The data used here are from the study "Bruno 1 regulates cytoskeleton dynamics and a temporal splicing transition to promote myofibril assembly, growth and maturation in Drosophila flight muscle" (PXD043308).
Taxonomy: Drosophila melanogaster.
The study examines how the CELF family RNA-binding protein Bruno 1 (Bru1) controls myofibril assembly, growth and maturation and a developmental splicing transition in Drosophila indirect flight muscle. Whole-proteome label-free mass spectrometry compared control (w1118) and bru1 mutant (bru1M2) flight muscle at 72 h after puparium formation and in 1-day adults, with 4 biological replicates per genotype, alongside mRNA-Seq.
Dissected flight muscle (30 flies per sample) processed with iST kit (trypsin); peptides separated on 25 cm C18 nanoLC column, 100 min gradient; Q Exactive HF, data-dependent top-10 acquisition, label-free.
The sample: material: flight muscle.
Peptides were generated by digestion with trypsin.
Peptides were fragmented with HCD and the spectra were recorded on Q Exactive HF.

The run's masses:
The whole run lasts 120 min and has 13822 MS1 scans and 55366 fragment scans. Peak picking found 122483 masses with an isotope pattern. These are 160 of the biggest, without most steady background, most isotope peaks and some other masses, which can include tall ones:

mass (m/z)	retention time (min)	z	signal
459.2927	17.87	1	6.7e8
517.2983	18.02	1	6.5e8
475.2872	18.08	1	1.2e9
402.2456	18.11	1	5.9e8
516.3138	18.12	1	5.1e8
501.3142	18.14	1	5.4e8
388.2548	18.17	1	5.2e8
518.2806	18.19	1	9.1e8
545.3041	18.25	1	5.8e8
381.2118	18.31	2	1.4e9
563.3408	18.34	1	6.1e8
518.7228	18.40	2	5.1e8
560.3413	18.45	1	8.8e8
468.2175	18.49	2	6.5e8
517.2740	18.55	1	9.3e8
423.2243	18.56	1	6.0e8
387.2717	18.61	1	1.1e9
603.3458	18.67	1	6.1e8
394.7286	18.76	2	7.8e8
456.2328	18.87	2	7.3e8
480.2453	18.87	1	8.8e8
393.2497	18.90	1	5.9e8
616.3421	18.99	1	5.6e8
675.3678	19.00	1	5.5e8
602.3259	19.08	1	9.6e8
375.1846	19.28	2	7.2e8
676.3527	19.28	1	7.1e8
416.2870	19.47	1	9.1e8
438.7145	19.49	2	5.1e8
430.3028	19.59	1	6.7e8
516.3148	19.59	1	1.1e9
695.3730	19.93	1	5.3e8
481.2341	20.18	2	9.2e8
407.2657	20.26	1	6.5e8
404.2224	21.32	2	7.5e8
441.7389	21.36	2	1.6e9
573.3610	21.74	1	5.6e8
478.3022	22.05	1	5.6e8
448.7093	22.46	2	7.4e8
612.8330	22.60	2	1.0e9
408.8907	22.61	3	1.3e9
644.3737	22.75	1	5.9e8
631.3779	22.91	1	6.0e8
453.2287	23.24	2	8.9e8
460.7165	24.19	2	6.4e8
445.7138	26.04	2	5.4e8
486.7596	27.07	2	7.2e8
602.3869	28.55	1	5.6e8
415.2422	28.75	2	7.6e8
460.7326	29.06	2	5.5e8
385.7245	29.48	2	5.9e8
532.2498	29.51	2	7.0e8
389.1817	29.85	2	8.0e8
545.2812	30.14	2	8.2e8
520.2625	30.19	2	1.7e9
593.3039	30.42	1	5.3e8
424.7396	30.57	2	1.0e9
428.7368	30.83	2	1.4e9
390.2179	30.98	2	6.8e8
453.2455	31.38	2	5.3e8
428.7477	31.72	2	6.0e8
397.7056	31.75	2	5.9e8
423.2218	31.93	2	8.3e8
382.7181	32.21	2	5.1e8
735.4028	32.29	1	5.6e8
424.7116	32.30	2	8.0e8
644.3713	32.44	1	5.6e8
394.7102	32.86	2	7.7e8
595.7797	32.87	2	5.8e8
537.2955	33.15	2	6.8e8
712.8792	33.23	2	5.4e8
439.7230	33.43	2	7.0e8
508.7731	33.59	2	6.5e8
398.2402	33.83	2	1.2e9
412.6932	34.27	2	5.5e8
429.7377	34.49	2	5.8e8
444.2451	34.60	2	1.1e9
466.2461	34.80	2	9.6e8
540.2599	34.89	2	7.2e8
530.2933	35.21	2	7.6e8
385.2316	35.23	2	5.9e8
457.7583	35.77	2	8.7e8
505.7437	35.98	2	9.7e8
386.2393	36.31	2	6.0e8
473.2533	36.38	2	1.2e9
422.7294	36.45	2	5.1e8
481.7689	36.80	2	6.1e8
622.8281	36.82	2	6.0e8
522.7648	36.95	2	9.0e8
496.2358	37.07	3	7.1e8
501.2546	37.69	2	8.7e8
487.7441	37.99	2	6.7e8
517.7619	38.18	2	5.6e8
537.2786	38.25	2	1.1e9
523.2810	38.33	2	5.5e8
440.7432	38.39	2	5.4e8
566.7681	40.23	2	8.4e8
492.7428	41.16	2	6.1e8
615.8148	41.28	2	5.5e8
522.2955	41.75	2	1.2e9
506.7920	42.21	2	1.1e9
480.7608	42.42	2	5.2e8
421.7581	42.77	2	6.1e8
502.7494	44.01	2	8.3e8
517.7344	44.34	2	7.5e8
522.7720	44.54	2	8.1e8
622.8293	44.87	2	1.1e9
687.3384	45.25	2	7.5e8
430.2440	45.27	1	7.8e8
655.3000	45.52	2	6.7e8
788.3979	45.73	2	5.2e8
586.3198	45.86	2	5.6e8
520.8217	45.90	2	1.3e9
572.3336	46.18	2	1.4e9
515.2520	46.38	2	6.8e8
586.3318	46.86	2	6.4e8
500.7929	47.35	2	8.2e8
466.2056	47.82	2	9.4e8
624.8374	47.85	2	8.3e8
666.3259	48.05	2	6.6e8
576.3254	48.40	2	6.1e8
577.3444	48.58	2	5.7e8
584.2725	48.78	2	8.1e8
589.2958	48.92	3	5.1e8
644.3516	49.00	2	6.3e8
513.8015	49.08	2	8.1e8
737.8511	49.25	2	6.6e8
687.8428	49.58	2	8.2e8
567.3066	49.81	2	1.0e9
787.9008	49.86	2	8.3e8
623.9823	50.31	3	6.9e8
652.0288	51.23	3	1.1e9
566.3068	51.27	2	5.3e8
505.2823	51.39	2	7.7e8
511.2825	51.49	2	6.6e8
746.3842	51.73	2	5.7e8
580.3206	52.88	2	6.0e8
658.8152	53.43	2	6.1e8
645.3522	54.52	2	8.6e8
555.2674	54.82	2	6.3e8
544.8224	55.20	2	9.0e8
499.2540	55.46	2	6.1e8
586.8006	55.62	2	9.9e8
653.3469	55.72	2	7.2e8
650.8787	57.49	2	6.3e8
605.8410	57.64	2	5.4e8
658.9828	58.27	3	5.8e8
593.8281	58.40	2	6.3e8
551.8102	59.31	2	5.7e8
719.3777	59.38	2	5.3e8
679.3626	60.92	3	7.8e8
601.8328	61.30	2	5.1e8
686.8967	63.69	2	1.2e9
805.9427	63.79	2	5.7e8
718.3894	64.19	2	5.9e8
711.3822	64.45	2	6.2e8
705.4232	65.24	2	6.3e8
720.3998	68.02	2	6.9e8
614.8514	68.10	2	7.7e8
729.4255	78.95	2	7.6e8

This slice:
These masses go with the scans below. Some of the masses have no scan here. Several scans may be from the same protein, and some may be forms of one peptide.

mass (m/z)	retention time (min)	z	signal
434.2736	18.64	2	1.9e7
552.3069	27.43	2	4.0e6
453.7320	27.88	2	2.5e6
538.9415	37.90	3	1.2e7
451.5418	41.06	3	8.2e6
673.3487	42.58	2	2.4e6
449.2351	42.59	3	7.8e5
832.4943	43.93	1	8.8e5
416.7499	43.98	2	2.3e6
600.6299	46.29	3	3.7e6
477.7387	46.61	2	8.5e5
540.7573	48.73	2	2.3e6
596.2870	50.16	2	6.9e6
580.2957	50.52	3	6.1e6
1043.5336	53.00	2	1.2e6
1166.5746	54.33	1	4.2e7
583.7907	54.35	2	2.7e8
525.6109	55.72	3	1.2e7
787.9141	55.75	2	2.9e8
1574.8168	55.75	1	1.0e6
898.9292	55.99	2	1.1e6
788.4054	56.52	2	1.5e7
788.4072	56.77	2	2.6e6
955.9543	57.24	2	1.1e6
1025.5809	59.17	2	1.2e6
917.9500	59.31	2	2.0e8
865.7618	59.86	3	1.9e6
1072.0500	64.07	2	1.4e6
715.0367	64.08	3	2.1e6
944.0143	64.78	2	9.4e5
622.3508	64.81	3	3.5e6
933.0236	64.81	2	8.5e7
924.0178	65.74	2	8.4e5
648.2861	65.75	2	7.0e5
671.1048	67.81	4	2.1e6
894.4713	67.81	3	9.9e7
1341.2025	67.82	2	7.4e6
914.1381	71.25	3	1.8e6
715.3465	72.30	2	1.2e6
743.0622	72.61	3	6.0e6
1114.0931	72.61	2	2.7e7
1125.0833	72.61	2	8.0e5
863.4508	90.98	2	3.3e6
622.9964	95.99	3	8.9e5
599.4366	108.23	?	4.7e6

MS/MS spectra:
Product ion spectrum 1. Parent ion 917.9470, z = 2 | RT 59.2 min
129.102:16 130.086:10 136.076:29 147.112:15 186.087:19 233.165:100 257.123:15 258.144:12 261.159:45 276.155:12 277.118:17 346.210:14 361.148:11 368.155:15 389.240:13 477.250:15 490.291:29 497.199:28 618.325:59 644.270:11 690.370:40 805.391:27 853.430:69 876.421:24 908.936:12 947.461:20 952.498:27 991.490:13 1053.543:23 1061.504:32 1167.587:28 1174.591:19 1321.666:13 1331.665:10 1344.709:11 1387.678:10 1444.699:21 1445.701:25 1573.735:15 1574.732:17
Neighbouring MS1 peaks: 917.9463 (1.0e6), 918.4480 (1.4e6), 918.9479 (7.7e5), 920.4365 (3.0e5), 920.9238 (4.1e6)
Ion assignments: 147.112 y1 +K, 346.210 y4 +GAA, 477.250 y5 +M, 805.391 y9, 876.421 y10 +A, 947.461 y11 +A, 1061.504 y12 +N, 1174.591 y13 +L, 1321.666 y14 +F, 257.123 b3 +QAG, 129.102 y1-H2O, 130.086 y1-NH3, 368.155 b4-NH3, 497.199 b5-NH3, 644.270 b6-NH3, 908.936 p-H2O(2+)
Best hit: QAGQEFLNAAGEAAMGAAK
Estimated probability: 0.90
Protein: Calpain-A (CalpA, Q11002)
Looks chimeric with: LFEGGYNTVYAETLEK (2+), giving 261.159 b2, 276.155 y2, 389.240 y3, 490.291 y4, 690.370 y6, 853.430 y7, 952.498 y8, 1053.543 y9, 1167.587 y10, 1387.678 y12, 1444.699 y13, 1573.735 y14

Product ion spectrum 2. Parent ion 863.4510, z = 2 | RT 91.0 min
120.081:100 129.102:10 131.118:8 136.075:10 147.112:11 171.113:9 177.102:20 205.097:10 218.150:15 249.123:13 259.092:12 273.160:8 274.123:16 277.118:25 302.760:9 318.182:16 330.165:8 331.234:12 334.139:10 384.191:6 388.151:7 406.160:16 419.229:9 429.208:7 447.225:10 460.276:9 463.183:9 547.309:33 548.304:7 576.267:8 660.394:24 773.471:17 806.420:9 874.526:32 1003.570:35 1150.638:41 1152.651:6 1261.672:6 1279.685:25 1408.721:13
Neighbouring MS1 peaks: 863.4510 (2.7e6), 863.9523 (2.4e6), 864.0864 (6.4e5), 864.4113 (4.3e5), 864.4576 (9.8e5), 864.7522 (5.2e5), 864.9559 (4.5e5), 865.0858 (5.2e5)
Ion assignments: 147.112 y1 +K, 218.150 y2 +A, 331.234 y3 +I, 460.276 y4 +E, 547.309 y5 +S, 660.394 y6 +L, 773.471 y7 +L, 874.526 y8 +T, 1003.570 y9 +E, 1150.638 y10 +F, 1279.685 y11 +E, 1408.721 y12 +E, 171.113 b2 +LG, 318.182 b3 +F, 447.225 b4 +E, 576.267 b5 +E, 129.102 y1-H2O, 1261.672 y11-H2O, 419.229 a4, 177.102 internal-GF-CO, 205.097 internal-GF, 249.123 internal-FE-CO, 259.092 internal-EE, 277.118 internal-FE, 330.165 internal-LSE, 334.139 internal-GFE, 388.151 internal-FEE-H2O, 406.160 internal-FEE, 463.183 internal-GFEE, 120.081 imm. F
Best hit: LGFEEFETLLSEIAK
Estimated probability: 0.99
Protein: Calpain-A (CalpA, Q11002)

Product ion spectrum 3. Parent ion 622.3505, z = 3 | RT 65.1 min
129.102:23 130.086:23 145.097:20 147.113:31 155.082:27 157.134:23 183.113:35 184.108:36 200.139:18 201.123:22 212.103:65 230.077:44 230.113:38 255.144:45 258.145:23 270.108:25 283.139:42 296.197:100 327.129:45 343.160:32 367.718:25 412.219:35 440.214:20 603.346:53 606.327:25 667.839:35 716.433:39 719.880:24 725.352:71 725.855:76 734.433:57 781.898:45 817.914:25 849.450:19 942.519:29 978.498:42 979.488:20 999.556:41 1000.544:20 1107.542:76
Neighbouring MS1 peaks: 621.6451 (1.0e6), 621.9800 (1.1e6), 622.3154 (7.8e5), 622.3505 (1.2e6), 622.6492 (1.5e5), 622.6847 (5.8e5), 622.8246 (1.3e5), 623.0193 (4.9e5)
Ion assignments: 147.113 y1 +K, 603.346 y6, 716.433 y7 +I, 942.519 y9 +PE, 999.556 y10 +G, 719.880 y15(2+), 201.123 b2 +VT, 129.102 y1-H2O, 130.086 y1-NH3, 258.145 y2-NH3, 183.113 b2-H2O, 296.197 b3-H2O, 230.077 internal-GDG, 270.108 internal-PGD, 327.129 internal-PGDG, 343.160 internal-GDGI, 440.214 internal-PGDGI
Best hit: VTLIPGDGIGPEISAAVQK
Estimated probability: 0.90
Protein: Probable isocitrate dehydrogenase [NAD] subunit alpha, mitochondrial (Idh3a, Q9VWH4)
Looks chimeric with: AGTAIDNIEEDFRNGLK (3+), giving 230.113 b3, 734.433 y6, 978.498 y8, 1107.542 y9

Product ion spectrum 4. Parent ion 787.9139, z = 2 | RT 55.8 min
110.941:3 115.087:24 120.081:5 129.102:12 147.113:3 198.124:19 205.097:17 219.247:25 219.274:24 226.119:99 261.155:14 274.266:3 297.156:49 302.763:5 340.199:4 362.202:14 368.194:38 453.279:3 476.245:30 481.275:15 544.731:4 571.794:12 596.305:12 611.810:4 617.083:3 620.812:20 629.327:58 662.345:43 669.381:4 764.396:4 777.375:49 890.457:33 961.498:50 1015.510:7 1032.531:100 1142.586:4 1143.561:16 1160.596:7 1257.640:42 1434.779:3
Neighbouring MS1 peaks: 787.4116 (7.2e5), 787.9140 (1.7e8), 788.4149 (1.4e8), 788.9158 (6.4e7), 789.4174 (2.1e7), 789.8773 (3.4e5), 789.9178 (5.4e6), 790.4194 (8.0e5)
Ion assignments: 147.113 y1 +K, 261.155 y2 +N, 362.202 y3 +T, 476.245 y4 +N, 662.345 y6 +SV, 777.375 y7 +D, 890.457 y8 +I, 961.498 y9 +A, 1032.531 y10 +A, 1160.596 y11 +Q, 1257.640 y12 +P, 629.327 y12(2+), 205.097 b2 +FG, 129.102 y1-H2O, 1015.510 y10-NH3, 1142.586 y11-H2O, 1143.561 y11-NH3, 571.794 y11-H2O(2+), 620.812 y12-NH3(2+), 198.124 internal-PQ-CO, 226.119 internal-PQ, 297.156 internal-PQA, 368.194 internal-PQAA, 481.275 internal-PQAAI, 596.305 internal-PQAAID, 120.081 imm. F
Best hit: FGIPQAAIDSVNTNK
Estimated probability: 0.99
Protein: Probable isocitrate dehydrogenase [NAD] subunit alpha, mitochondrial (Idh3a, Q9VWH4)

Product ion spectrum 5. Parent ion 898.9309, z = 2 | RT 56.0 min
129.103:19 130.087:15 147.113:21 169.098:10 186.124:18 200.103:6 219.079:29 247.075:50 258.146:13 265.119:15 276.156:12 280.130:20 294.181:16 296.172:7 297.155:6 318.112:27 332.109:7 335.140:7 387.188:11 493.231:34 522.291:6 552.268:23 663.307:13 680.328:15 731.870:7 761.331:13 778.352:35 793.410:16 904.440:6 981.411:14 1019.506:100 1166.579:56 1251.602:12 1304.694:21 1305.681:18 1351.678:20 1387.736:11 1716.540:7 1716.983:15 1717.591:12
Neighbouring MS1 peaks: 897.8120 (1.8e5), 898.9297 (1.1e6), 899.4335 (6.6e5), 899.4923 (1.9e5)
Ion assignments: 147.113 y1 +K, 276.156 y2 +E, 552.268 y4 +FE, 680.328 y5 +Q, 793.410 y6 +I, 1019.506 y8 +PE, 1166.579 y9 +F, 247.075 b2 +DM, 318.112 b3 +A, 778.352 b6 +QK[+57.0215]F, 129.103 y1-H2O, 130.087 y1-NH3, 258.146 y2-H2O, 387.188 y3-H2O, 904.440 y7-H2O, 731.870 y11-NH3(2+), 761.331 b6-NH3, 219.079 a2, 200.103 internal-AQ
Best hit: DMAQK[+57.0215]FPEIQFEEK
Estimated probability: 0.75
Other contenders: other, 0.25
Protein: Probable isocitrate dehydrogenase [NAD] subunit alpha, mitochondrial (Idh3a, Q9VWH4), if the peptide is right

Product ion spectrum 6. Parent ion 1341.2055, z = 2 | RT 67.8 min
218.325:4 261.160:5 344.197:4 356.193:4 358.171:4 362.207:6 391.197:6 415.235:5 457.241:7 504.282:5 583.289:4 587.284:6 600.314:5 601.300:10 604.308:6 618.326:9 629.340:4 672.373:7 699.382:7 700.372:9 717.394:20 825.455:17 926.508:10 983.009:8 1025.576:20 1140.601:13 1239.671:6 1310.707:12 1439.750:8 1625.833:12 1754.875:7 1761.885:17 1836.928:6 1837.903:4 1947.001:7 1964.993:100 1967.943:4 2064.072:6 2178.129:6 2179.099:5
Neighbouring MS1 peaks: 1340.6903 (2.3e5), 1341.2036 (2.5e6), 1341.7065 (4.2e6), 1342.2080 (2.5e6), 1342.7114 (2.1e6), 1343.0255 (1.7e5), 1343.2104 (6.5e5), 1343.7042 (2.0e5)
Ion assignments: 629.340 y6, 825.455 y8 +PV, 926.508 y9 +T, 1025.576 y10 +V, 1140.601 y11 +D, 1239.671 y12 +V, 1310.707 y13 +A, 1439.750 y14 +E, 1625.833 y15 +W, 1754.875 y16 +E, 1964.993 y18 +PI, 983.009 y18(2+), 2064.072 y19 +V, 2178.129 y20 +N, 261.160 b2 +IF, 362.207 b3 +T, 504.282 b5 +AA, 618.326 b6 +N, 717.394 b7 +V, 1947.001 y18-H2O, 344.197 b3-H2O, 415.235 b4-H2O, 600.314 b6-H2O, 601.300 b6-NH3, 699.382 b7-H2O, 700.372 b7-NH3, 356.193 internal-AANV, 358.171 internal-TAAN, 391.197 internal-FTAA
Best hit: IFTAANVPIEWEAVDVTPVRGPDGK
Estimated probability: 0.99
Protein: Probable isocitrate dehydrogenase [NAD] subunit alpha, mitochondrial (Idh3a, Q9VWH4)

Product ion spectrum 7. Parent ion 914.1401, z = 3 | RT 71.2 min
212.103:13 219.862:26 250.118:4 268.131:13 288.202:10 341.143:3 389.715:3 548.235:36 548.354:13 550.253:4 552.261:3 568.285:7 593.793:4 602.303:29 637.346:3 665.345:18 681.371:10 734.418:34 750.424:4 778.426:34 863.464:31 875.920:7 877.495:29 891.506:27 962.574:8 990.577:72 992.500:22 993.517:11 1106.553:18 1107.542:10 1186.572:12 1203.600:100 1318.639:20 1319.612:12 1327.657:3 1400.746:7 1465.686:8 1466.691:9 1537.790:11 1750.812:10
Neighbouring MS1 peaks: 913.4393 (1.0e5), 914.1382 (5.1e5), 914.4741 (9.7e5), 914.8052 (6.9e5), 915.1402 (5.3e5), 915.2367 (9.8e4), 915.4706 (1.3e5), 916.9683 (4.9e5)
Ion assignments: 288.202 y2 +IR, 548.354 y4 +FI, 734.418 y6 +GE, 863.464 y7 +E, 992.500 y8 +E, 1106.553 y9 +N, 1203.600 y10 +P, 602.303 y10(2+), 1318.639 y11 +D, 1465.686 y12 +F, 1750.812 y15 +PST, 875.920 y15(2+), 665.345 b6, 778.426 b7 +L, 389.715 b7(2+), 891.506 b8 +I, 990.577 b9 +V, 1537.790 b14, 1186.572 y10-NH3, 593.793 y10-NH3(2+), 637.346 a6, 750.424 a7, 962.574 a9, 212.103 internal-PN, 341.143 internal-PNE, 548.235 internal-PSTFD, 568.285 internal-PGHYL, 681.371 internal-PGHYLI, 1466.691 y12+i
Best hit: LPPGHYLIVPSTFDPNEEGEFIIR
Estimated probability: 0.99
Protein: Calpain-A (CalpA, Q11002) (or a close relative)

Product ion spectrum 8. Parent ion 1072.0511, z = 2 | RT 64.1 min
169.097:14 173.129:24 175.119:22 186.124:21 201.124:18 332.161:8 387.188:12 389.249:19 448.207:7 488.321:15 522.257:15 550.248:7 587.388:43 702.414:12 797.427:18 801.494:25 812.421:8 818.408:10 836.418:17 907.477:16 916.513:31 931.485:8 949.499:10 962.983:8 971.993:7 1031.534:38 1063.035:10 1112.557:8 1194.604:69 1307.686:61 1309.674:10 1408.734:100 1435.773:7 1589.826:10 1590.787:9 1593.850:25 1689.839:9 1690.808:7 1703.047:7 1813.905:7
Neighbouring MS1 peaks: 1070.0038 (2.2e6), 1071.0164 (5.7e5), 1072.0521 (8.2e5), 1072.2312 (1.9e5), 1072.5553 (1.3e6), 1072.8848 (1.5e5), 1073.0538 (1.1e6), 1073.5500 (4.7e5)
Ion assignments: 175.119 y1 +R, 389.249 y3 +TI, 488.321 y4 +V, 587.388 y5 +V, 702.414 y6 +D, 801.494 y7 +V, 916.513 y8 +D, 1031.534 y9 +D, 1194.604 y10 +Y, 1307.686 y11 +L, 1408.734 y12 +T, 1593.850 y13 +K[+57.0215], 797.427 y13(2+), 907.477 y15(2+) +GY, 971.993 y16(2+) +E, 201.124 b2 +SL, 387.188 b4 +EG, 550.248 b5 +Y, 836.418 b7 +K[+57.0215]T, 949.499 b8 +L, 1112.557 b9 +Y, 962.983 y16-H2O(2+), 818.408 b7-H2O, 931.485 b8-H2O, 173.129 a2, 522.257 a5, 1063.035 p-H2O(2+)
Best hit: SLEGYK[+57.0215]TLYDDVDVVTIR
Estimated probability: 0.90
Protein: Probable isocitrate dehydrogenase [NAD] subunit alpha, mitochondrial (Idh3a, Q9VWH4)

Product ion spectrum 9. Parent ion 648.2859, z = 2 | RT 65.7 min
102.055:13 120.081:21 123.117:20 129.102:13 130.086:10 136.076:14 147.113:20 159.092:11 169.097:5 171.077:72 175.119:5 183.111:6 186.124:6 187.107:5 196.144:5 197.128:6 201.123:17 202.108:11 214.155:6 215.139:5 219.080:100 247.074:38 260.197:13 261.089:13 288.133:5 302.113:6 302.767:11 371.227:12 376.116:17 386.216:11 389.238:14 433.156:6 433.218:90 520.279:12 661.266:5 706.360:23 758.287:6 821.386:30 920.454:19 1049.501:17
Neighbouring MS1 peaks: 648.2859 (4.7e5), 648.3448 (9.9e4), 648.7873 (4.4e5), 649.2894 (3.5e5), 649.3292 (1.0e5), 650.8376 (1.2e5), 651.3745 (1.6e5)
Ion assignments: 147.113 y1 +K, 260.197 y2 +L, 389.238 y3 +E, 520.279 y4 +M, 706.360 y5 +W, 821.386 y6 +D, 920.454 y7 +V, 1049.501 y8 +E, 247.074 b2 +DM, 376.116 b3 +E, 129.102 y1-H2O, 130.086 y1-NH3, 371.227 y3-H2O, 758.287 b6-H2O, 219.080 a2, 261.089 internal-ME, 302.113 internal-DW, 433.156 internal-DWM, 102.055 imm. E, 159.092 imm. W
Best hit: DMEVDWMELK
Estimated probability: 0.99
Protein: Calpain-A (CalpA, Q11002)

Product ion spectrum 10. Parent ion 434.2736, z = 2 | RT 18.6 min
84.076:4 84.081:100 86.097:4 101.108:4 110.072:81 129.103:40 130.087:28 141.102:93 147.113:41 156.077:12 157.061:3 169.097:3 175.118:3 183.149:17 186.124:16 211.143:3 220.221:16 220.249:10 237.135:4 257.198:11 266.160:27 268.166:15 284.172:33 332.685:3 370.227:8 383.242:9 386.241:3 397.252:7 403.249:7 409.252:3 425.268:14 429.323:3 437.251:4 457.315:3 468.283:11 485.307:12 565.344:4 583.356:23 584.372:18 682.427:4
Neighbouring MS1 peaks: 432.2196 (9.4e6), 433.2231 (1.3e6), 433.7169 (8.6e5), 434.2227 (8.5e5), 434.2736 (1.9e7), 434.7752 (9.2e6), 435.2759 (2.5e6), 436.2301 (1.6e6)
Ion assignments: 147.113 y1 +K, 284.172 y2 +H, 383.242 y3 +V, 583.356 y5 +TV, 682.427 y6 +V, 386.241 b3 +K[+57.0215]VT, 485.307 b4 +V, 584.372 b5 +V, 129.103 y1-H2O, 130.087 y1-NH3, 266.160 y2-H2O, 565.344 y5-H2O, 268.166 b2-NH3, 468.283 b4-NH3, 257.198 a2, 457.315 a4, 425.268 p-H2O(2+), 237.135 internal-VH, 437.251 internal-TVVH, 84.081 imm. K-NH3, 101.108 imm. K, 110.072 imm. H
Best hit: K[+57.0215]VTVVHK
Estimated probability: 0.80
Other contenders: [+57.0215]-KVTVVHK, 0.10
Protein: Probable isocitrate dehydrogenase [NAD] subunit alpha, mitochondrial (Idh3a, Q9VWH4)

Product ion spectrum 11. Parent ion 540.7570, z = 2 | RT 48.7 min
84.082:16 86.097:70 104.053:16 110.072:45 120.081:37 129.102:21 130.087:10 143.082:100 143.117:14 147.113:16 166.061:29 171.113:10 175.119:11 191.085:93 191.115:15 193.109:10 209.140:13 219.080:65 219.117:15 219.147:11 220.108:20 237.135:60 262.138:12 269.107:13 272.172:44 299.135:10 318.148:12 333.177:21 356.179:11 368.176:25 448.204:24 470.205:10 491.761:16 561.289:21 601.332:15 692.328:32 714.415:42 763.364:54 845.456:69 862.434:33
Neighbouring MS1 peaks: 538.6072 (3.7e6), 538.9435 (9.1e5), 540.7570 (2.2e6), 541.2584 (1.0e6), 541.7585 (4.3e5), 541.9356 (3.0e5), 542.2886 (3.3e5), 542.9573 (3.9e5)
Ion assignments: 147.113 y1 +K, 262.138 y2 +D, 333.177 y3 +A, 448.204 y4 +D, 561.289 y5 +L, 692.328 y6 +M, 763.364 y7 +A, 862.434 y8 +V, 219.080 b2 +SM, 318.148 b3 +V, 129.102 y1-H2O, 130.087 y1-NH3, 191.085 a2, 143.117 internal-VA-CO, 171.113 internal-VA, 84.082 imm. K-NH3, 86.097 imm. L/I, 104.053 imm. M
Best hit: SMVAMLDADK
Estimated probability: 0.99
Protein: Calpain-A (CalpA, Q11002)

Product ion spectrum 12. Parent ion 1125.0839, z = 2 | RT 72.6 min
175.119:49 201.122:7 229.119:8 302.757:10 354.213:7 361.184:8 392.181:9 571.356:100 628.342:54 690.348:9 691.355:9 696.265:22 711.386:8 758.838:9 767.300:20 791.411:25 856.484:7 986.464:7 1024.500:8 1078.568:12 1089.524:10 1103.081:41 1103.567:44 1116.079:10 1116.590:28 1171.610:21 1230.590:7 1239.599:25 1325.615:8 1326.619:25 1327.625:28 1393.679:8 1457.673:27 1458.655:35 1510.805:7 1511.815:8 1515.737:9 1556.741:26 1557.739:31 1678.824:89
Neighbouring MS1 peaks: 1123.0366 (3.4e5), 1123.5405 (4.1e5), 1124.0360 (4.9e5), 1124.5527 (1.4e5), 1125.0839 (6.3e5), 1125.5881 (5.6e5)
Ion assignments: none made
Best hit: none found

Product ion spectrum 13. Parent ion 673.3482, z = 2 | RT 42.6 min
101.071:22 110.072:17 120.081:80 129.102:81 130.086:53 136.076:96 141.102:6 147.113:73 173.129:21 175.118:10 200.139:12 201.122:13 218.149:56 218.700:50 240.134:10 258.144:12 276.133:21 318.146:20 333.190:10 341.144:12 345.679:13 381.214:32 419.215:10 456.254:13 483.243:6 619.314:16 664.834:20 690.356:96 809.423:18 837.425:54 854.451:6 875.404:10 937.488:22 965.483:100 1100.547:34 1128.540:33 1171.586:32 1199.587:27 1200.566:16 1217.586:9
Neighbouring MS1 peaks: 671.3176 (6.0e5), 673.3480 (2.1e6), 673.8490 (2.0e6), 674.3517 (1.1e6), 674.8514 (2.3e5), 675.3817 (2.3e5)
Ion assignments: 147.113 y1 +K, 218.149 y2 +A, 381.214 y3 +Y, 456.254 b4, 619.314 b5 +Y, 690.356 b6 +A, 345.679 b6(2+), 837.425 b7 +F, 419.215 b7(2+), 965.483 b8 +Q, 483.243 b8(2+), 1128.540 b9 +Y, 1199.587 b10 +A, 129.102 y1-H2O, 130.086 y1-NH3, 200.139 y2-H2O, 201.122 y2-NH3, 1171.586 y10-H2O, 937.488 a8, 1100.547 a9, 664.834 p-NH3(2+), 276.133 internal-FQ, 101.071 imm. Q, 120.081 imm. F, 136.076 imm. Y
Best hit: RVAEYAFQYAK
Estimated probability: 0.99
Protein: Probable isocitrate dehydrogenase [NAD] subunit alpha, mitochondrial (Idh3a, Q9VWH4)

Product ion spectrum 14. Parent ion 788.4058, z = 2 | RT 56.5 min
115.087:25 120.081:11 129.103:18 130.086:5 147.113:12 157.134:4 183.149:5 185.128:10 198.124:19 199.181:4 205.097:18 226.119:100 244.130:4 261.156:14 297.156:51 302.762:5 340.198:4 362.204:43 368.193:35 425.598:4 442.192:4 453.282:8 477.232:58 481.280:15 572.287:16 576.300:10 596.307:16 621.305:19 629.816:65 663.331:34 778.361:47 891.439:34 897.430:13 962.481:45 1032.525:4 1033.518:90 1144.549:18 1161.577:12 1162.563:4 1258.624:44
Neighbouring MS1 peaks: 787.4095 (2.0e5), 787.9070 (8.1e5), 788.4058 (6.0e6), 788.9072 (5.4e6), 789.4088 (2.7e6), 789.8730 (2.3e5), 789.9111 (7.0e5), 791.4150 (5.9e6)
Against scan 4, this peptide measures about 0.98 Da heavier. Recurring here: that scan's b2, y1, y2 and y3. Moved by the same mass: scan 4's y4 to 477.232, y6 to 663.331, y7 to 778.361, y8 to 891.439, y9 to 962.481.
Ion assignments: 147.113 y1 +K, 261.156 y2 +N, 362.204 y3 +T, 477.232 y4 +N[+0.9840], 576.300 y5 +V, 663.331 y6 +S, 778.361 y7 +D, 891.439 y8 +I, 962.481 y9 +A, 1033.518 y10 +A, 1161.577 y11 +Q, 1258.624 y12 +P, 629.816 y12(2+), 205.097 b2 +FG, 129.103 y1-H2O, 130.086 y1-NH3, 244.130 y2-NH3, 1144.549 y11-NH3, 572.287 y11-H2O(2+), 621.305 y12-NH3(2+), 157.134 internal-AI-CO, 185.128 internal-AI, 198.124 internal-PQ-CO, 226.119 internal-PQ, 297.156 internal-PQA, 368.193 internal-PQAA, 481.280 internal-PQAAI, 596.307 internal-PQAAID, 120.081 imm. F
Best hit: FGIPQAAIDSVN[+0.9840]TNK
Estimated probability: 0.98
Protein: Probable isocitrate dehydrogenase [NAD] subunit alpha, mitochondrial (Idh3a, Q9VWH4)

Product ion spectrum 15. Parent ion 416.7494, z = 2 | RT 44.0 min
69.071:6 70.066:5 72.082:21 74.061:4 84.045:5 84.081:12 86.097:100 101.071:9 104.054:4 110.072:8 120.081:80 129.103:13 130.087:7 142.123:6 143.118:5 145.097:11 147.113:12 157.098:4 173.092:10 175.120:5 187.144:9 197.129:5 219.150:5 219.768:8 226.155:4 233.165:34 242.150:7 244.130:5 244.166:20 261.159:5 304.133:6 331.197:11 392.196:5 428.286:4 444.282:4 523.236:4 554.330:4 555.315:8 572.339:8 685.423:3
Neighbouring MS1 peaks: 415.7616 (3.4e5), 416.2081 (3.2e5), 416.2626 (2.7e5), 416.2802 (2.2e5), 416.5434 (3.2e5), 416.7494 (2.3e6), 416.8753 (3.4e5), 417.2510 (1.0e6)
Ion assignments: 147.113 y1 +K, 244.166 y2 +P, 331.197 y3 +S, 444.282 y4 +L, 572.339 y5 +Q, 685.423 y6 +L, 261.159 b2 +FL, 129.103 y1-H2O, 130.087 y1-NH3, 226.155 y2-H2O, 554.330 y5-H2O, 555.315 y5-NH3, 233.165 a2, 242.150 internal-LQ, 70.066 imm. P, 84.045 imm. Q-NH3, 84.081 imm. K-NH3, 86.097 imm. L/I, 101.071 imm. Q, 120.081 imm. F
Best hit: FLQLSPK
Estimated probability: 0.99
Protein: V-type proton ATPase subunit a (Vha100-1, Q9XZ10)

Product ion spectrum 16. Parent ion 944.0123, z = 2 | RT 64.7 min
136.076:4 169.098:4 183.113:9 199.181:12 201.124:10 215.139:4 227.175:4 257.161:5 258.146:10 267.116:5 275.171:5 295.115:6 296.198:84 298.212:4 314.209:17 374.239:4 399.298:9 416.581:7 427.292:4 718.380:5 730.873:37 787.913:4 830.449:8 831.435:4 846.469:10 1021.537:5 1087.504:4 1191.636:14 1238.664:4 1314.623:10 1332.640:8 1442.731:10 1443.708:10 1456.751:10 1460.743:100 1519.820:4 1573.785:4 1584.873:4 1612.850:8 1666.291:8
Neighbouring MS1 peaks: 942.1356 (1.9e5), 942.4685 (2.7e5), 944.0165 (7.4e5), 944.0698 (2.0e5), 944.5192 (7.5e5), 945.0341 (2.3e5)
Ion assignments: 275.171 y2 +QK, 374.239 y3 +V, 1021.537 y10, 1191.636 y12 +GI, 1460.743 y15 +PGD, 730.873 y15(2+), 201.124 b2 +VT, 314.209 b3 +L, 427.292 b4 +I, 1442.731 b15, 1612.850 b17 +AV, 257.161 y2-H2O, 258.146 y2-NH3, 1443.708 y15-NH3, 183.113 b2-H2O, 296.198 b3-H2O, 399.298 a4, 1584.873 a17, 199.181 internal-LI-CO, 215.139 internal-TL, 227.175 internal-LI
Best hit: VTLIPGDGIGPEISAAVQK, carrying a sodium ion in place of a proton (+21.982 Da) at an undetermined site
Estimated probability: 0.40
Other contenders: other, 0.60
Protein: Probable isocitrate dehydrogenase [NAD] subunit alpha, mitochondrial (Idh3a, Q9VWH4), if the peptide is right

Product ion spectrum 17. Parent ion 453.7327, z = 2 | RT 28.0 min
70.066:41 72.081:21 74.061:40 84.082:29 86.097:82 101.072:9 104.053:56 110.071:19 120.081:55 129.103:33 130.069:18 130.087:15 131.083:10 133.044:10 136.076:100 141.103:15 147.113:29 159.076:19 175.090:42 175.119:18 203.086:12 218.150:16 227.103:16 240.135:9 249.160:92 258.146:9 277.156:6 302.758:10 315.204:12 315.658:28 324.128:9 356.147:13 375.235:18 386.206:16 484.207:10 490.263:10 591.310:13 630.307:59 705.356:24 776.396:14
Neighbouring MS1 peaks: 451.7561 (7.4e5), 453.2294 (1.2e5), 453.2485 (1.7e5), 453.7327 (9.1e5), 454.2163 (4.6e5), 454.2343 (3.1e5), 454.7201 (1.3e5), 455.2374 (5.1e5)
Ion assignments: 147.113 y1 +K, 630.307 y5, 315.658 y5(2+), 277.156 b2 +YI, 129.103 y1-H2O, 130.087 y1-NH3, 258.146 y2-NH3, 386.206 y3-H2O, 249.160 a2, 227.103 internal-PE, 356.147 internal-PEE, 484.207 internal-PEEQ, 70.066 imm. P, 84.082 imm. K-NH3, 86.097 imm. L/I, 101.072 imm. Q, 136.076 imm. Y
Best hit: YIPEEQK
Estimated probability: 0.40
Other contenders: other, 0.60
Protein: Calpain-A (CalpA, Q11002), if the peptide is right
Looks chimeric with: MANTDLSR (2+), giving 175.119 y1, 203.086 b2, 375.235 y3, 490.263 y4, 591.310 y5, 705.356 y6

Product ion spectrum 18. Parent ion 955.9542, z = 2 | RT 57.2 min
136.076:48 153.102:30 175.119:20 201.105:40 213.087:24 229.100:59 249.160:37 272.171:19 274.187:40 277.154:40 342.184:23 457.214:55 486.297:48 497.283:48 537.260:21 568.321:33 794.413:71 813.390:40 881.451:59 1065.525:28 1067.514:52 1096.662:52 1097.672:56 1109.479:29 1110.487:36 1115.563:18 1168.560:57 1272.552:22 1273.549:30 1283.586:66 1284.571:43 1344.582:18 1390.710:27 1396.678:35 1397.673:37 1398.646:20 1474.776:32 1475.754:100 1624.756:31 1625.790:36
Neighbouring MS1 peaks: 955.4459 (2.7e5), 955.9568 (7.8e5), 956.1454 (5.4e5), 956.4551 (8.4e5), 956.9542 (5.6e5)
Ion assignments: 175.119 y1 +R, 272.171 y2 +P, 497.283 y4 +PQ, 568.321 y5 +A, 794.413 y7 +PE, 881.451 y8 +S, 1067.514 y10 +GE, 1168.560 y11 +T, 1283.586 y12 +D, 1396.678 y13 +L, 1624.756 y15 +PM, 342.184 internal-IPM, 457.214 internal-PMLD, 1397.673 y13+i
Best hit: DGIPMLDTGESPEAPQPR as its M+1 isotope
Estimated probability: 0.99
Protein: V-type proton ATPase subunit a (Vha100-1, Q9XZ10)

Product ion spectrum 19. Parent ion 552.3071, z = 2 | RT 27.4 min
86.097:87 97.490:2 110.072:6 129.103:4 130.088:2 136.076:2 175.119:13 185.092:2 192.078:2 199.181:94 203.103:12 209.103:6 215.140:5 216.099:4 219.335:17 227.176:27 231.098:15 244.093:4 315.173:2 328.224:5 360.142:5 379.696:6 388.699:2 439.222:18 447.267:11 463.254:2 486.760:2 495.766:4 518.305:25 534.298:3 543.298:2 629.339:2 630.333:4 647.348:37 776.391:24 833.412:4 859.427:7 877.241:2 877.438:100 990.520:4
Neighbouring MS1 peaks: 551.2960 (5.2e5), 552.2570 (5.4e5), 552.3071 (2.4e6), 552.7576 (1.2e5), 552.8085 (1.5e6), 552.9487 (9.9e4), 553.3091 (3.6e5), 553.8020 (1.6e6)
Ion assignments: 175.119 y1 +R, 447.267 y3 +SK[+57.0215], 518.305 y4 +A, 647.348 y5 +E, 776.391 y6 +E, 388.699 y6(2+), 877.438 y7 +T, 439.222 y7(2+), 990.520 y8 +I, 495.766 y8(2+), 227.176 b2 +LI, 328.224 b3 +T, 629.339 y5-H2O, 315.173 y5-H2O(2+), 379.696 y6-H2O(2+), 859.427 y7-H2O, 486.760 y8-H2O(2+), 199.181 a2, 543.298 p-H2O(2+), 203.103 internal-TE-CO, 215.140 internal-IT, 231.098 internal-TE, 360.142 internal-TEE, 86.097 imm. L/I
Best hit: LITEEASK[+57.0215]R
Estimated probability: 0.75
Other contenders: other, 0.25
Protein: Probable isocitrate dehydrogenase [NAD] subunit alpha, mitochondrial (Idh3a, Q9VWH4), if the peptide is right

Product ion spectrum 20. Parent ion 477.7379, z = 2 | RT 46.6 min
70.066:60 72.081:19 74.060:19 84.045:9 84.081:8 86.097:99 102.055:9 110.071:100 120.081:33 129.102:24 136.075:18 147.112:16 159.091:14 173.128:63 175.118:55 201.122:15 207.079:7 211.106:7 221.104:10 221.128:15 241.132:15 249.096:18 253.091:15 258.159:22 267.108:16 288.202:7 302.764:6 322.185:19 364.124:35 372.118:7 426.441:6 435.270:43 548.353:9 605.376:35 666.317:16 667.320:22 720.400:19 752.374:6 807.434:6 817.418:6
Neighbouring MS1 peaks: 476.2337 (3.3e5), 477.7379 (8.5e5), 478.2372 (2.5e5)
Ion assignments: 175.118 y1 +R, 288.202 y2 +L, 435.270 y3 +F, 548.353 y4 +L, 605.376 y5 +G, 720.400 y6 +D, 807.434 y7 +S, 207.079 a2, 86.097 imm. L/I, 120.081 imm. F
Best hit: M[+15.9949]SDGLFLR
Estimated probability: 0.99
Protein: Probable isocitrate dehydrogenase [NAD] subunit alpha, mitochondrial (Idh3a, Q9VWH4)

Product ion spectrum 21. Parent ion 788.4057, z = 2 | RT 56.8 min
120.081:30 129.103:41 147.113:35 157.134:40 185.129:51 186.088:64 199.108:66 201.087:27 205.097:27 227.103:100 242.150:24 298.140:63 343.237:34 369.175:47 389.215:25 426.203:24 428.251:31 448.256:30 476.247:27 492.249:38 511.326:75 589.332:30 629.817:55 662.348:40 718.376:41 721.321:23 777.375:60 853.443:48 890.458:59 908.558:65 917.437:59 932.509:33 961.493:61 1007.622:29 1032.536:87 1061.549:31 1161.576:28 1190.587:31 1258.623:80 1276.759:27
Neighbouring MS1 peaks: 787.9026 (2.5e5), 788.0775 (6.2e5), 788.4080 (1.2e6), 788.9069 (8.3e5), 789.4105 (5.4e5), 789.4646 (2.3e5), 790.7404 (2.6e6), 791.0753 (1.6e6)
Same precursor as scan 14 and at about the same time. A modification may sit on another residue here, which would move the fragments between the two sites. The peaks in common include scan 14's b2, y1, y11, y12 and y12(2+).
Ion assignments: 147.113 y1 +K, 476.247 y4 +NTN, 662.348 y6 +SV, 777.375 y7 +D, 890.458 y8 +I, 961.493 y9 +A, 1032.536 y10 +A, 1161.576 y11 +Q[+0.9840], 1258.623 y12 +P, 629.817 y12(2+), 205.097 b2 +FG, 129.103 y1-H2O, 298.140 internal-PQ[+0.9840]A, 369.175 internal-PQ[+0.9840]AA, 120.081 imm. F
Best hit: FGIPQ[+0.9840]AAIDSVNTNK
Estimated probability: 0.99
Protein: Probable isocitrate dehydrogenase [NAD] subunit alpha, mitochondrial (Idh3a, Q9VWH4)

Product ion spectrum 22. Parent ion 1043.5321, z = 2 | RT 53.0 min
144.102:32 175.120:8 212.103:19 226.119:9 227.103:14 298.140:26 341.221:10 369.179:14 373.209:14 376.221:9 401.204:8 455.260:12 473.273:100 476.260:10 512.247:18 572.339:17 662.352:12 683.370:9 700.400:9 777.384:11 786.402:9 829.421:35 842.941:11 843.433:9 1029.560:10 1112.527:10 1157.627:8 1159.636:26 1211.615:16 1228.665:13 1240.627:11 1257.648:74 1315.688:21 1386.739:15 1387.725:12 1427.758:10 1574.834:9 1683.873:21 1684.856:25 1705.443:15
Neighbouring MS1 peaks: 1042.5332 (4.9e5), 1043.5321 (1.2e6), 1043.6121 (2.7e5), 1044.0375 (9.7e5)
Ion assignments: 662.352 y6, 777.384 y7 +D, 1257.648 y12, 1427.758 y14 +GI, 1574.834 y15 +F, 512.247 b5, 829.421 b8 +FGI, 1240.627 y12-NH3
Best hit: GPDGK[+57.0215]FGIPQAAIDSVNTNK
Estimated probability: 0.20
Other contenders: [+57.0215]-GPDGKFGIPQAAIDSVNTNK, 0.15; other, 0.65
Protein: Probable isocitrate dehydrogenase [NAD] subunit alpha, mitochondrial (Idh3a, Q9VWH4), if the peptide is right

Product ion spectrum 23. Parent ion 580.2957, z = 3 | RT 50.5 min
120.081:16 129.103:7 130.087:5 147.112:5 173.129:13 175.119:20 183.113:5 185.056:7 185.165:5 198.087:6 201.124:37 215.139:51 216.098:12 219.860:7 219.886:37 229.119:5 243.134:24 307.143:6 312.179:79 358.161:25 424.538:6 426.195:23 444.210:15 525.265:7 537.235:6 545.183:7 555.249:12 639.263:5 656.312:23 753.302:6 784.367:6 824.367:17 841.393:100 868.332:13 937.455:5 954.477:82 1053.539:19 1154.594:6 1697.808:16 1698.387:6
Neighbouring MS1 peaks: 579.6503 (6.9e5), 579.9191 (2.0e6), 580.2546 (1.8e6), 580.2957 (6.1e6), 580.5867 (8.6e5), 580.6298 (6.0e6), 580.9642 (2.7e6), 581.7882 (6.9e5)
Ion assignments: 175.119 y1 +R, 312.179 y2 +H, 656.312 y5 +TQD, 784.367 y6 +Q, 841.393 y7 +G, 954.477 y8 +L, 1053.539 y9 +V, 1154.594 y10 +T, 243.134 b2 +IE, 358.161 b3 +D, 824.367 y7-NH3, 937.455 y8-NH3, 215.139 a2, 173.129 internal-TV-CO, 183.113 internal-TV-H2O, 198.087 internal-NT-H2O, 201.124 internal-TV, 216.098 internal-NT, 229.119 internal-DL, 444.210 internal-DLNT
Best hit: IEDLNTVLGQTQDHR
Estimated probability: 0.99
Protein: V-type proton ATPase subunit a (Vha100-1, Q9XZ10)

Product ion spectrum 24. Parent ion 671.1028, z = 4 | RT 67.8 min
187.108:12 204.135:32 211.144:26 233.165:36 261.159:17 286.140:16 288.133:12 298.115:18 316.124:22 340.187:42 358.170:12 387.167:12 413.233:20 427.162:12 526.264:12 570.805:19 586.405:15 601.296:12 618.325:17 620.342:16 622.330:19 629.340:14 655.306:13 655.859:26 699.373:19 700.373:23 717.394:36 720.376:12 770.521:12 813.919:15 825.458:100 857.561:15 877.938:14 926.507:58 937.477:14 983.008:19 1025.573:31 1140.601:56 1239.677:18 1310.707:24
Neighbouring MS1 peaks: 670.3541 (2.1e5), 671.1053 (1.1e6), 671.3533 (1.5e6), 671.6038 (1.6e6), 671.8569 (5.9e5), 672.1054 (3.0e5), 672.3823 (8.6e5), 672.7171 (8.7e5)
Same neutral mass as scan 6, in a different charge state and at about the same time. Recurring here: scan 6's y6, y8, y9, y10, y11, y12, y13 and y18(2+).
Ion assignments: 204.135 y2 +GK, 629.340 y6, 825.458 y8 +PV, 413.233 y8(2+), 926.507 y9 +T, 1025.573 y10 +V, 1140.601 y11 +D, 570.805 y11(2+), 1239.677 y12 +V, 620.342 y12(2+), 1310.707 y13 +A, 655.859 y13(2+), 720.376 y14(2+) +E, 877.938 y16(2+) +EW, 983.008 y18(2+) +PI, 261.159 b2 +IF, 618.325 b6, 717.394 b7 +V, 187.108 y2-NH3, 601.296 b6-NH3, 700.373 b7-NH3, 233.165 a2, 211.144 internal-PI, 286.140 internal-AVD, 340.187 internal-PIE, 358.170 internal-TAAN, 387.167 internal-WEA, 526.264 internal-PIEW, 622.330 internal-PVRGPD, 655.306 internal-PIEWE
Best hit: IFTAANVPIEWEAVDVTPVRGPDGK
Estimated probability: 0.99
Protein: Probable isocitrate dehydrogenase [NAD] subunit alpha, mitochondrial (Idh3a, Q9VWH4)

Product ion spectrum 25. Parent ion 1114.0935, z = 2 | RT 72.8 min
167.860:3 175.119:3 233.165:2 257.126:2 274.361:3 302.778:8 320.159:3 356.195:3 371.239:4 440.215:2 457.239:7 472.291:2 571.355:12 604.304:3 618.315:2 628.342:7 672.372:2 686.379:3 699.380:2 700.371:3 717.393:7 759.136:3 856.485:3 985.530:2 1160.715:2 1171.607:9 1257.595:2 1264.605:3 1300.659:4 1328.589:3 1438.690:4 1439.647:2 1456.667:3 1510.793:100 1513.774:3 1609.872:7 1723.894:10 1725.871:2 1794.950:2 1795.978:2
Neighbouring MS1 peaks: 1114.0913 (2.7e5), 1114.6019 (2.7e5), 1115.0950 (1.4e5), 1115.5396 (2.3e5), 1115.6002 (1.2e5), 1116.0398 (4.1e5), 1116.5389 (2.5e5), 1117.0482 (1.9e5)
Compared with scan 24, the neutral mass is about 454.21 Da lighter. The peaks in common include that scan's b6 and b7. Moved by the same mass: that scan's y8 to 371.239 (y3 here), y9 to 472.291 (y4 here), y10 to 571.355 (y5 here), y11 to 686.379 (y6 here), y13 to 856.485 (y8 here).
Ion assignments: 175.119 y1 +R, 371.239 y3 +PV, 472.291 y4 +T, 571.355 y5 +V, 686.379 y6 +D, 856.485 y8 +AV, 985.530 y9 +E, 1171.607 y10 +W, 1300.659 y11 +E, 1510.793 y13 +PI, 1609.872 y14 +V, 1723.894 y15 +N, 1794.950 y16 +A, 618.315 b6, 717.393 b7 +V, 699.380 b7-H2O, 700.371 b7-NH3, 233.165 a2, 257.126 internal-AAN, 320.159 internal-FTA, 356.195 internal-AANV
Best hit: IFTAANVPIEWEAVDVTPVR
Estimated probability: 0.99
Protein: Probable isocitrate dehydrogenase [NAD] subunit alpha, mitochondrial (Idh3a, Q9VWH4)

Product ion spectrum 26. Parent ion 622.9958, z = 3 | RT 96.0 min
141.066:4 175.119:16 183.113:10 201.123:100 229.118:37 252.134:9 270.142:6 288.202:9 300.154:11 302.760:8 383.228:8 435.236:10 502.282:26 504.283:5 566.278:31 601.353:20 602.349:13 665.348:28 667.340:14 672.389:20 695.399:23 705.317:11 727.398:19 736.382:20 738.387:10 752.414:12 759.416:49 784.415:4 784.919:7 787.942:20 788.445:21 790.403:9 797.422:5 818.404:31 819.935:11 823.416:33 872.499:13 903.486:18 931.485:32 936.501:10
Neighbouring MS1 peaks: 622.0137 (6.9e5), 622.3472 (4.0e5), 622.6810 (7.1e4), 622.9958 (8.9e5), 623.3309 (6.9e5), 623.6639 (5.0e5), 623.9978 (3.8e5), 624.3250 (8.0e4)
Ion assignments: none made
Best hit: no confident match

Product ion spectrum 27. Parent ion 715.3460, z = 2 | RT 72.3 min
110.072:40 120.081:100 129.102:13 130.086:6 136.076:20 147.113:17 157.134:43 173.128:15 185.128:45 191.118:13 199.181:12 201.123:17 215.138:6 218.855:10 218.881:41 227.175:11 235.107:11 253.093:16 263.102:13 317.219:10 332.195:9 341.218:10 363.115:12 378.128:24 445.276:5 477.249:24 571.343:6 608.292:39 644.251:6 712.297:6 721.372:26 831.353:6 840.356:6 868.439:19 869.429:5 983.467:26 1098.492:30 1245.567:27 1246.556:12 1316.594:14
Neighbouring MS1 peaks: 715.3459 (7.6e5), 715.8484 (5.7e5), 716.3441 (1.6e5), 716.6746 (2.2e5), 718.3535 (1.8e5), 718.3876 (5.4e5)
Ion assignments: 147.113 y1 +K, 317.219 y3 +AV, 477.249 y4 +C[+57.0215], 608.292 y5 +M, 721.372 y6 +I, 868.439 y7 +F, 983.467 y8 +D, 1098.492 y9 +D, 1245.567 y10 +F, 1316.594 y11 +A, 185.128 b2 +IA, 332.195 b3 +F, 129.102 y1-H2O, 130.086 y1-NH3, 157.134 a2, 235.107 internal-FD-CO, 263.102 internal-FD, 363.115 internal-MC[+57.0215]A, 378.128 internal-FDD, 120.081 imm. F
Best hit: IAFDDFIMC[+57.0215]AVK
Estimated probability: 0.99
Protein: Calpain-A (CalpA, Q11002)

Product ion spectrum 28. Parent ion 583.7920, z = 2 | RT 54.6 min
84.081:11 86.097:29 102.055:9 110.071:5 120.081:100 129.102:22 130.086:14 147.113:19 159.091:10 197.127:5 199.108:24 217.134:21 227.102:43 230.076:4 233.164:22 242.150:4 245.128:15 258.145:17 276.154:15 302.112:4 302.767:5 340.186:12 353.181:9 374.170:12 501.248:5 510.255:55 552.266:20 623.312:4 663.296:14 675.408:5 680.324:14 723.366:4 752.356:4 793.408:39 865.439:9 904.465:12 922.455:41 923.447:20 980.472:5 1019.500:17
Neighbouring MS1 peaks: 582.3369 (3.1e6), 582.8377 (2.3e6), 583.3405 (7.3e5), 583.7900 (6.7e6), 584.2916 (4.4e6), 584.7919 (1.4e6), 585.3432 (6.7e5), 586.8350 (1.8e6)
Ion assignments: 147.113 y1 +K, 276.154 y2 +E, 552.266 y4 +FE, 680.324 y5 +Q, 793.408 y6 +I, 922.455 y7 +E, 1019.500 y8 +P, 510.255 y8(2+), 245.128 b2 +FP, 374.170 b3 +E, 129.102 y1-H2O, 130.086 y1-NH3, 258.145 y2-H2O, 663.296 y5-NH3, 501.248 y8-H2O(2+), 217.134 a2, 199.108 internal-PE-CO, 227.102 internal-PE, 242.150 internal-IQ, 340.186 internal-PEI, 84.081 imm. K-NH3, 86.097 imm. L/I, 102.055 imm. E, 120.081 imm. F
Best hit: FPEIQFEEK
Estimated probability: 0.99
Protein: Probable isocitrate dehydrogenase [NAD] subunit alpha, mitochondrial (Idh3a, Q9VWH4)

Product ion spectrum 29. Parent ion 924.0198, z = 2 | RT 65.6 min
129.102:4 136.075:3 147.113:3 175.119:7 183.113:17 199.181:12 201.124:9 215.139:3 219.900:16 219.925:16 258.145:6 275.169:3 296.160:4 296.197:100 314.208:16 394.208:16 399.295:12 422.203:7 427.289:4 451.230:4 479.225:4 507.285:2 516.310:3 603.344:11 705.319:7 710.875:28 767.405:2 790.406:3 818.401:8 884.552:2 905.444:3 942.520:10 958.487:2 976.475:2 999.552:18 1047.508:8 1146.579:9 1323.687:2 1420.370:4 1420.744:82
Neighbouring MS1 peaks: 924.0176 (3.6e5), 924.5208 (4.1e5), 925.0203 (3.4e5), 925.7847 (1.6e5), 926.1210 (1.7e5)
Compared with scan 3, the neutral mass is about 18.00 Da lighter. Shared peaks include that scan's b2, y1, y6, y9 and y10. Moved by the same mass, divided by the ion's charge: scan 3's y15(2+) to 710.875.
Ion assignments: 147.113 y1 +K, 275.169 y2 +Q, 516.310 y5 +AAV, 603.344 y6 +S, 942.520 y9 +PEI, 999.552 y10 +G, 1323.687 y14, 1420.744 y15 +P, 710.875 y15(2+), 767.405 y16(2+) +I, 201.124 b2 +VT, 314.208 b3 +L, 427.289 b4 +I, 129.102 y1-H2O, 258.145 y2-NH3, 183.113 b2-H2O, 296.197 b3-H2O, 399.295 a4, 215.139 internal-TL, 422.203 internal-PGD[-18.0106]GI, 479.225 internal-PGD[-18.0106]GIG
Best hit: VTLIPGD[-18.0106]GIGPEISAAVQK
Estimated probability: 0.85
Other contenders: other, 0.15
Protein: Probable isocitrate dehydrogenase [NAD] subunit alpha, mitochondrial (Idh3a, Q9VWH4)

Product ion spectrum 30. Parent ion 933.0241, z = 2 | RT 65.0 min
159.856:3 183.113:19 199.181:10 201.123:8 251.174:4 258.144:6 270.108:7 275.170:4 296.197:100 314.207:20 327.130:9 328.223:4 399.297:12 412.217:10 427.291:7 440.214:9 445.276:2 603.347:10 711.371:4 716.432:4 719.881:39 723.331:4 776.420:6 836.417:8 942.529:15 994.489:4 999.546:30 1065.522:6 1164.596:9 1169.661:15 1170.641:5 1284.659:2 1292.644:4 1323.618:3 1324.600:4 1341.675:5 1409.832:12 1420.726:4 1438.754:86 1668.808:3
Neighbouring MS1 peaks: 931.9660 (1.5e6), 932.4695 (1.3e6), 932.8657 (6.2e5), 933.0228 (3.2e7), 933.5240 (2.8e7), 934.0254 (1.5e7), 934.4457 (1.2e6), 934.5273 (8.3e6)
Same neutral mass as scan 3, at another charge and at about the same time. Shared peaks include that scan's b2, y6, y7, y9, y10 and y15(2+).
Ion assignments: 275.170 y2 +QK, 445.276 y4 +AV, 603.347 y6 +SA, 716.432 y7 +I, 942.529 y9 +PE, 999.546 y10 +G, 1169.661 y12 +GI, 1438.754 y15 +PGD, 719.881 y15(2+), 776.420 y16(2+) +I, 201.123 b2 +VT, 314.207 b3 +L, 427.291 b4 +I, 258.144 y2-NH3, 1420.726 y15-H2O, 711.371 y15-NH3(2+), 183.113 b2-H2O, 296.197 b3-H2O, 399.297 a4, 270.108 internal-PGD, 327.130 internal-PGDG, 328.223 internal-TLI, 440.214 internal-PGDGI
Best hit: VTLIPGDGIGPEISAAVQK
Estimated probability: 0.99
Protein: Probable isocitrate dehydrogenase [NAD] subunit alpha, mitochondrial (Idh3a, Q9VWH4)

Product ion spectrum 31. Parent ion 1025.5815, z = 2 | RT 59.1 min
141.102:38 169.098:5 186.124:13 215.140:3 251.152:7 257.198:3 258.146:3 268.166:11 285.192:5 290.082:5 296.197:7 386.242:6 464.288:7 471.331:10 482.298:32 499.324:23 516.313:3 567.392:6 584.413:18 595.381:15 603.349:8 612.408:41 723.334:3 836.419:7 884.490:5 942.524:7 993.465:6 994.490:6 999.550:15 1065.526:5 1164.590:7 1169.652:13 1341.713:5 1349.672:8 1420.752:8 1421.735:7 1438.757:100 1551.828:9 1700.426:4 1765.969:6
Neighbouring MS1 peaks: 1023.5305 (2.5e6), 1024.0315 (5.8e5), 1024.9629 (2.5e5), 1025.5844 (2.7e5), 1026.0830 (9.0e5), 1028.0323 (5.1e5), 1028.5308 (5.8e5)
Ion assignments: 516.313 y5, 603.349 y6 +S, 942.524 y9 +PEI, 999.550 y10 +G, 1169.652 y12 +GI, 1341.713 y14 +GD, 1438.757 y15 +P, 1551.828 y16 +I, 1765.969 y18 +TL, 186.124 b1 +[+57.0215]-K, 285.192 b2 +V, 386.242 b3 +T, 499.324 b4 +L, 612.408 b5 +I, 258.146 y2-NH3, 1420.752 y15-H2O, 1421.735 y15-NH3, 268.166 b2-NH3, 482.298 b4-NH3, 595.381 b5-NH3, 257.198 a2, 471.331 a4, 584.413 a5, 215.140 internal-TL
Best hit: [+57.0215]-KVTLIPGDGIGPEISAAVQK
Estimated probability: 0.50
Other contenders: K[+57.0215]VTLIPGDGIGPEISAAVQK, 0.40
Protein: Probable isocitrate dehydrogenase [NAD] subunit alpha, mitochondrial (Idh3a, Q9VWH4)

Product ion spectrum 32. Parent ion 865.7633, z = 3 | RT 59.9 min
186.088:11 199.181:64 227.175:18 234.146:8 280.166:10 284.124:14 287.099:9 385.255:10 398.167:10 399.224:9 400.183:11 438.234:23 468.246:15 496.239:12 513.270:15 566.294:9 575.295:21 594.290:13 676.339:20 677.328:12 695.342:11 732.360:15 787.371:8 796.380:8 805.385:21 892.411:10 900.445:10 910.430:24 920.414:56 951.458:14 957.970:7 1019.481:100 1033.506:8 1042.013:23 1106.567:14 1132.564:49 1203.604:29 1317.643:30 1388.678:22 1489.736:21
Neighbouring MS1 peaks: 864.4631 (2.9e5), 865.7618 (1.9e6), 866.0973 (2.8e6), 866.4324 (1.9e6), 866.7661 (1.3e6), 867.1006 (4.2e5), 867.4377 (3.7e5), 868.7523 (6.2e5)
Ion assignments: 234.146 y2 +SK, 438.234 y4 +GF, 575.295 y5 +H, 676.339 y6 +T, 805.385 y7 +E, 920.414 y8 +D, 1019.481 y9 +V, 1132.564 y10 +I, 1203.604 y11 +A, 1317.643 y12 +N, 1388.678 y13 +A, 1489.736 y14 +T, 900.445 y18(2+), 957.970 y19(2+) +D, 1042.013 y21(2+) +PA, 227.175 b2 +LI, 399.224 b4 +GD, 513.270 b5 +N, 796.380 b8 +PAD, 910.430 b10 +GG, 1106.567 b12 +PV, 787.371 y7-H2O, 1033.506 y21-NH3(2+), 496.239 b5-NH3, 892.411 b10-H2O, 199.181 a2, 186.088 internal-AN, 284.124 internal-PAD, 287.099 internal-GDN, 398.167 internal-DNPA, 400.183 internal-IGDN
Best hit: LIGDNPADGGPVTANAIVDETHGFSK
Estimated probability: 0.99
Protein: Calpain-A (CalpA, Q11002)

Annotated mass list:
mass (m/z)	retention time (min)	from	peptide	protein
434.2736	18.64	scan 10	K[+57.0215]VTVVHK (site uncertain)	Idh3a
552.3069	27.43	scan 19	LITEEASK[+57.0215]R (uncertain)	Idh3a, if the peptide is right
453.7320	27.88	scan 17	YIPEEQK (only a guess)	CalpA, if the peptide is right
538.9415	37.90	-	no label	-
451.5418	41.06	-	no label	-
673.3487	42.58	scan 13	RVAEYAFQYAK	Idh3a
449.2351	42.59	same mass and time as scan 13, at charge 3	RVAEYAFQYAK	Idh3a
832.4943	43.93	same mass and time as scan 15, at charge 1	FLQLSPK	Vha100-1
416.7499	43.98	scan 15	FLQLSPK	Vha100-1
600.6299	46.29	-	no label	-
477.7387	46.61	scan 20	M[+15.9949]SDGLFLR	Idh3a
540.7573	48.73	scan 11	SMVAMLDADK	CalpA
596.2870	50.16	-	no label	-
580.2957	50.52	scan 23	IEDLNTVLGQTQDHR	Vha100-1
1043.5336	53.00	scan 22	GPDGK[+57.0215]FGIPQAAIDSVNTNK (only a guess)	Idh3a, if the peptide is right
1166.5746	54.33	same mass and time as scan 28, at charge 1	FPEIQFEEK	Idh3a
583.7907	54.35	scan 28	FPEIQFEEK	Idh3a
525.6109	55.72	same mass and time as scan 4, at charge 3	FGIPQAAIDSVNTNK	Idh3a
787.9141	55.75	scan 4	FGIPQAAIDSVNTNK	Idh3a
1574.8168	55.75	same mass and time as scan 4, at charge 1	FGIPQAAIDSVNTNK	Idh3a
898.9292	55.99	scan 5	DMAQK[+57.0215]FPEIQFEEK (uncertain)	Idh3a, if the peptide is right
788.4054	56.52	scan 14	FGIPQAAIDSVN[+0.9840]TNK	Idh3a
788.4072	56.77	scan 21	FGIPQ[+0.9840]AAIDSVNTNK	Idh3a
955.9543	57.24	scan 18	DGIPMLDTGESPEAPQPR as its M+1 isotope	Vha100-1
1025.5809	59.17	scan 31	[+57.0215]-KVTLIPGDGIGPEISAAVQK (site uncertain)	Idh3a
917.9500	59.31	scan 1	QAGQEFLNAAGEAAMGAAK	CalpA
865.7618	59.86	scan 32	LIGDNPADGGPVTANAIVDETHGFSK	CalpA
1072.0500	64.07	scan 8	SLEGYK[+57.0215]TLYDDVDVVTIR	Idh3a
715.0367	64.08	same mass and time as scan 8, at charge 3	SLEGYK[+57.0215]TLYDDVDVVTIR	Idh3a
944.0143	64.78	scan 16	VTLIPGDGIGPEISAAVQK + a sodium ion in place of a proton (+21.982 Da) (site open) (only a guess)	Idh3a, if the peptide is right
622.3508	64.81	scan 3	VTLIPGDGIGPEISAAVQK	Idh3a
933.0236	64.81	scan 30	VTLIPGDGIGPEISAAVQK	Idh3a
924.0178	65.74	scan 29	VTLIPGD[-18.0106]GIGPEISAAVQK	Idh3a
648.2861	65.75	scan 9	DMEVDWMELK	CalpA
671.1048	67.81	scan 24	IFTAANVPIEWEAVDVTPVRGPDGK	Idh3a
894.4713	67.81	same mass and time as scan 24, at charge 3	IFTAANVPIEWEAVDVTPVRGPDGK	Idh3a
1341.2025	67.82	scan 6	IFTAANVPIEWEAVDVTPVRGPDGK	Idh3a
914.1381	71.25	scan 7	LPPGHYLIVPSTFDPNEEGEFIIR	CalpA (or a close relative)
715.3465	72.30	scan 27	IAFDDFIMC[+57.0215]AVK	CalpA
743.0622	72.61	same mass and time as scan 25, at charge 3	IFTAANVPIEWEAVDVTPVR	Idh3a
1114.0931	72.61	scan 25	IFTAANVPIEWEAVDVTPVR	Idh3a
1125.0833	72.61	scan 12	no label	-
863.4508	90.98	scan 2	LGFEEFETLLSEIAK	CalpA
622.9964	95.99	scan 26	no label	-
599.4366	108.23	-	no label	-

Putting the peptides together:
- Scans 1, 2, 7, 9, 11, 27 and 32: 7 peptides of Calpain-A (CalpA, Q11002). These scans cover residues 10-28, 520-543, 596-605, 676-701, 706-715, 719-733 and 784-795 of its 828 residues. 1 of the peptides could also come from a close relative. Scan 17 may belong here too.
- Scans 3, 4, 6, 8, 10, 13, 14, 20, 21, 24, 25, 28, 29, 30 and 31: 10 peptides of Probable isocitrate dehydrogenase [NAD] subunit alpha, mitochondrial (Idh3a, Q9VWH4). These scans cover residues 49-108, 145-162, 194-204, 210-216, 222-229 and 238-246 of its 377 residues. Scans 5, 16, 19 and 22 may belong here too.
- Scans 15, 18 and 23: 3 peptides of V-type proton ATPase subunit a (Vha100-1, Q9XZ10). These scans cover residues 75-92, 290-304 and 518-524 of its 855 residues.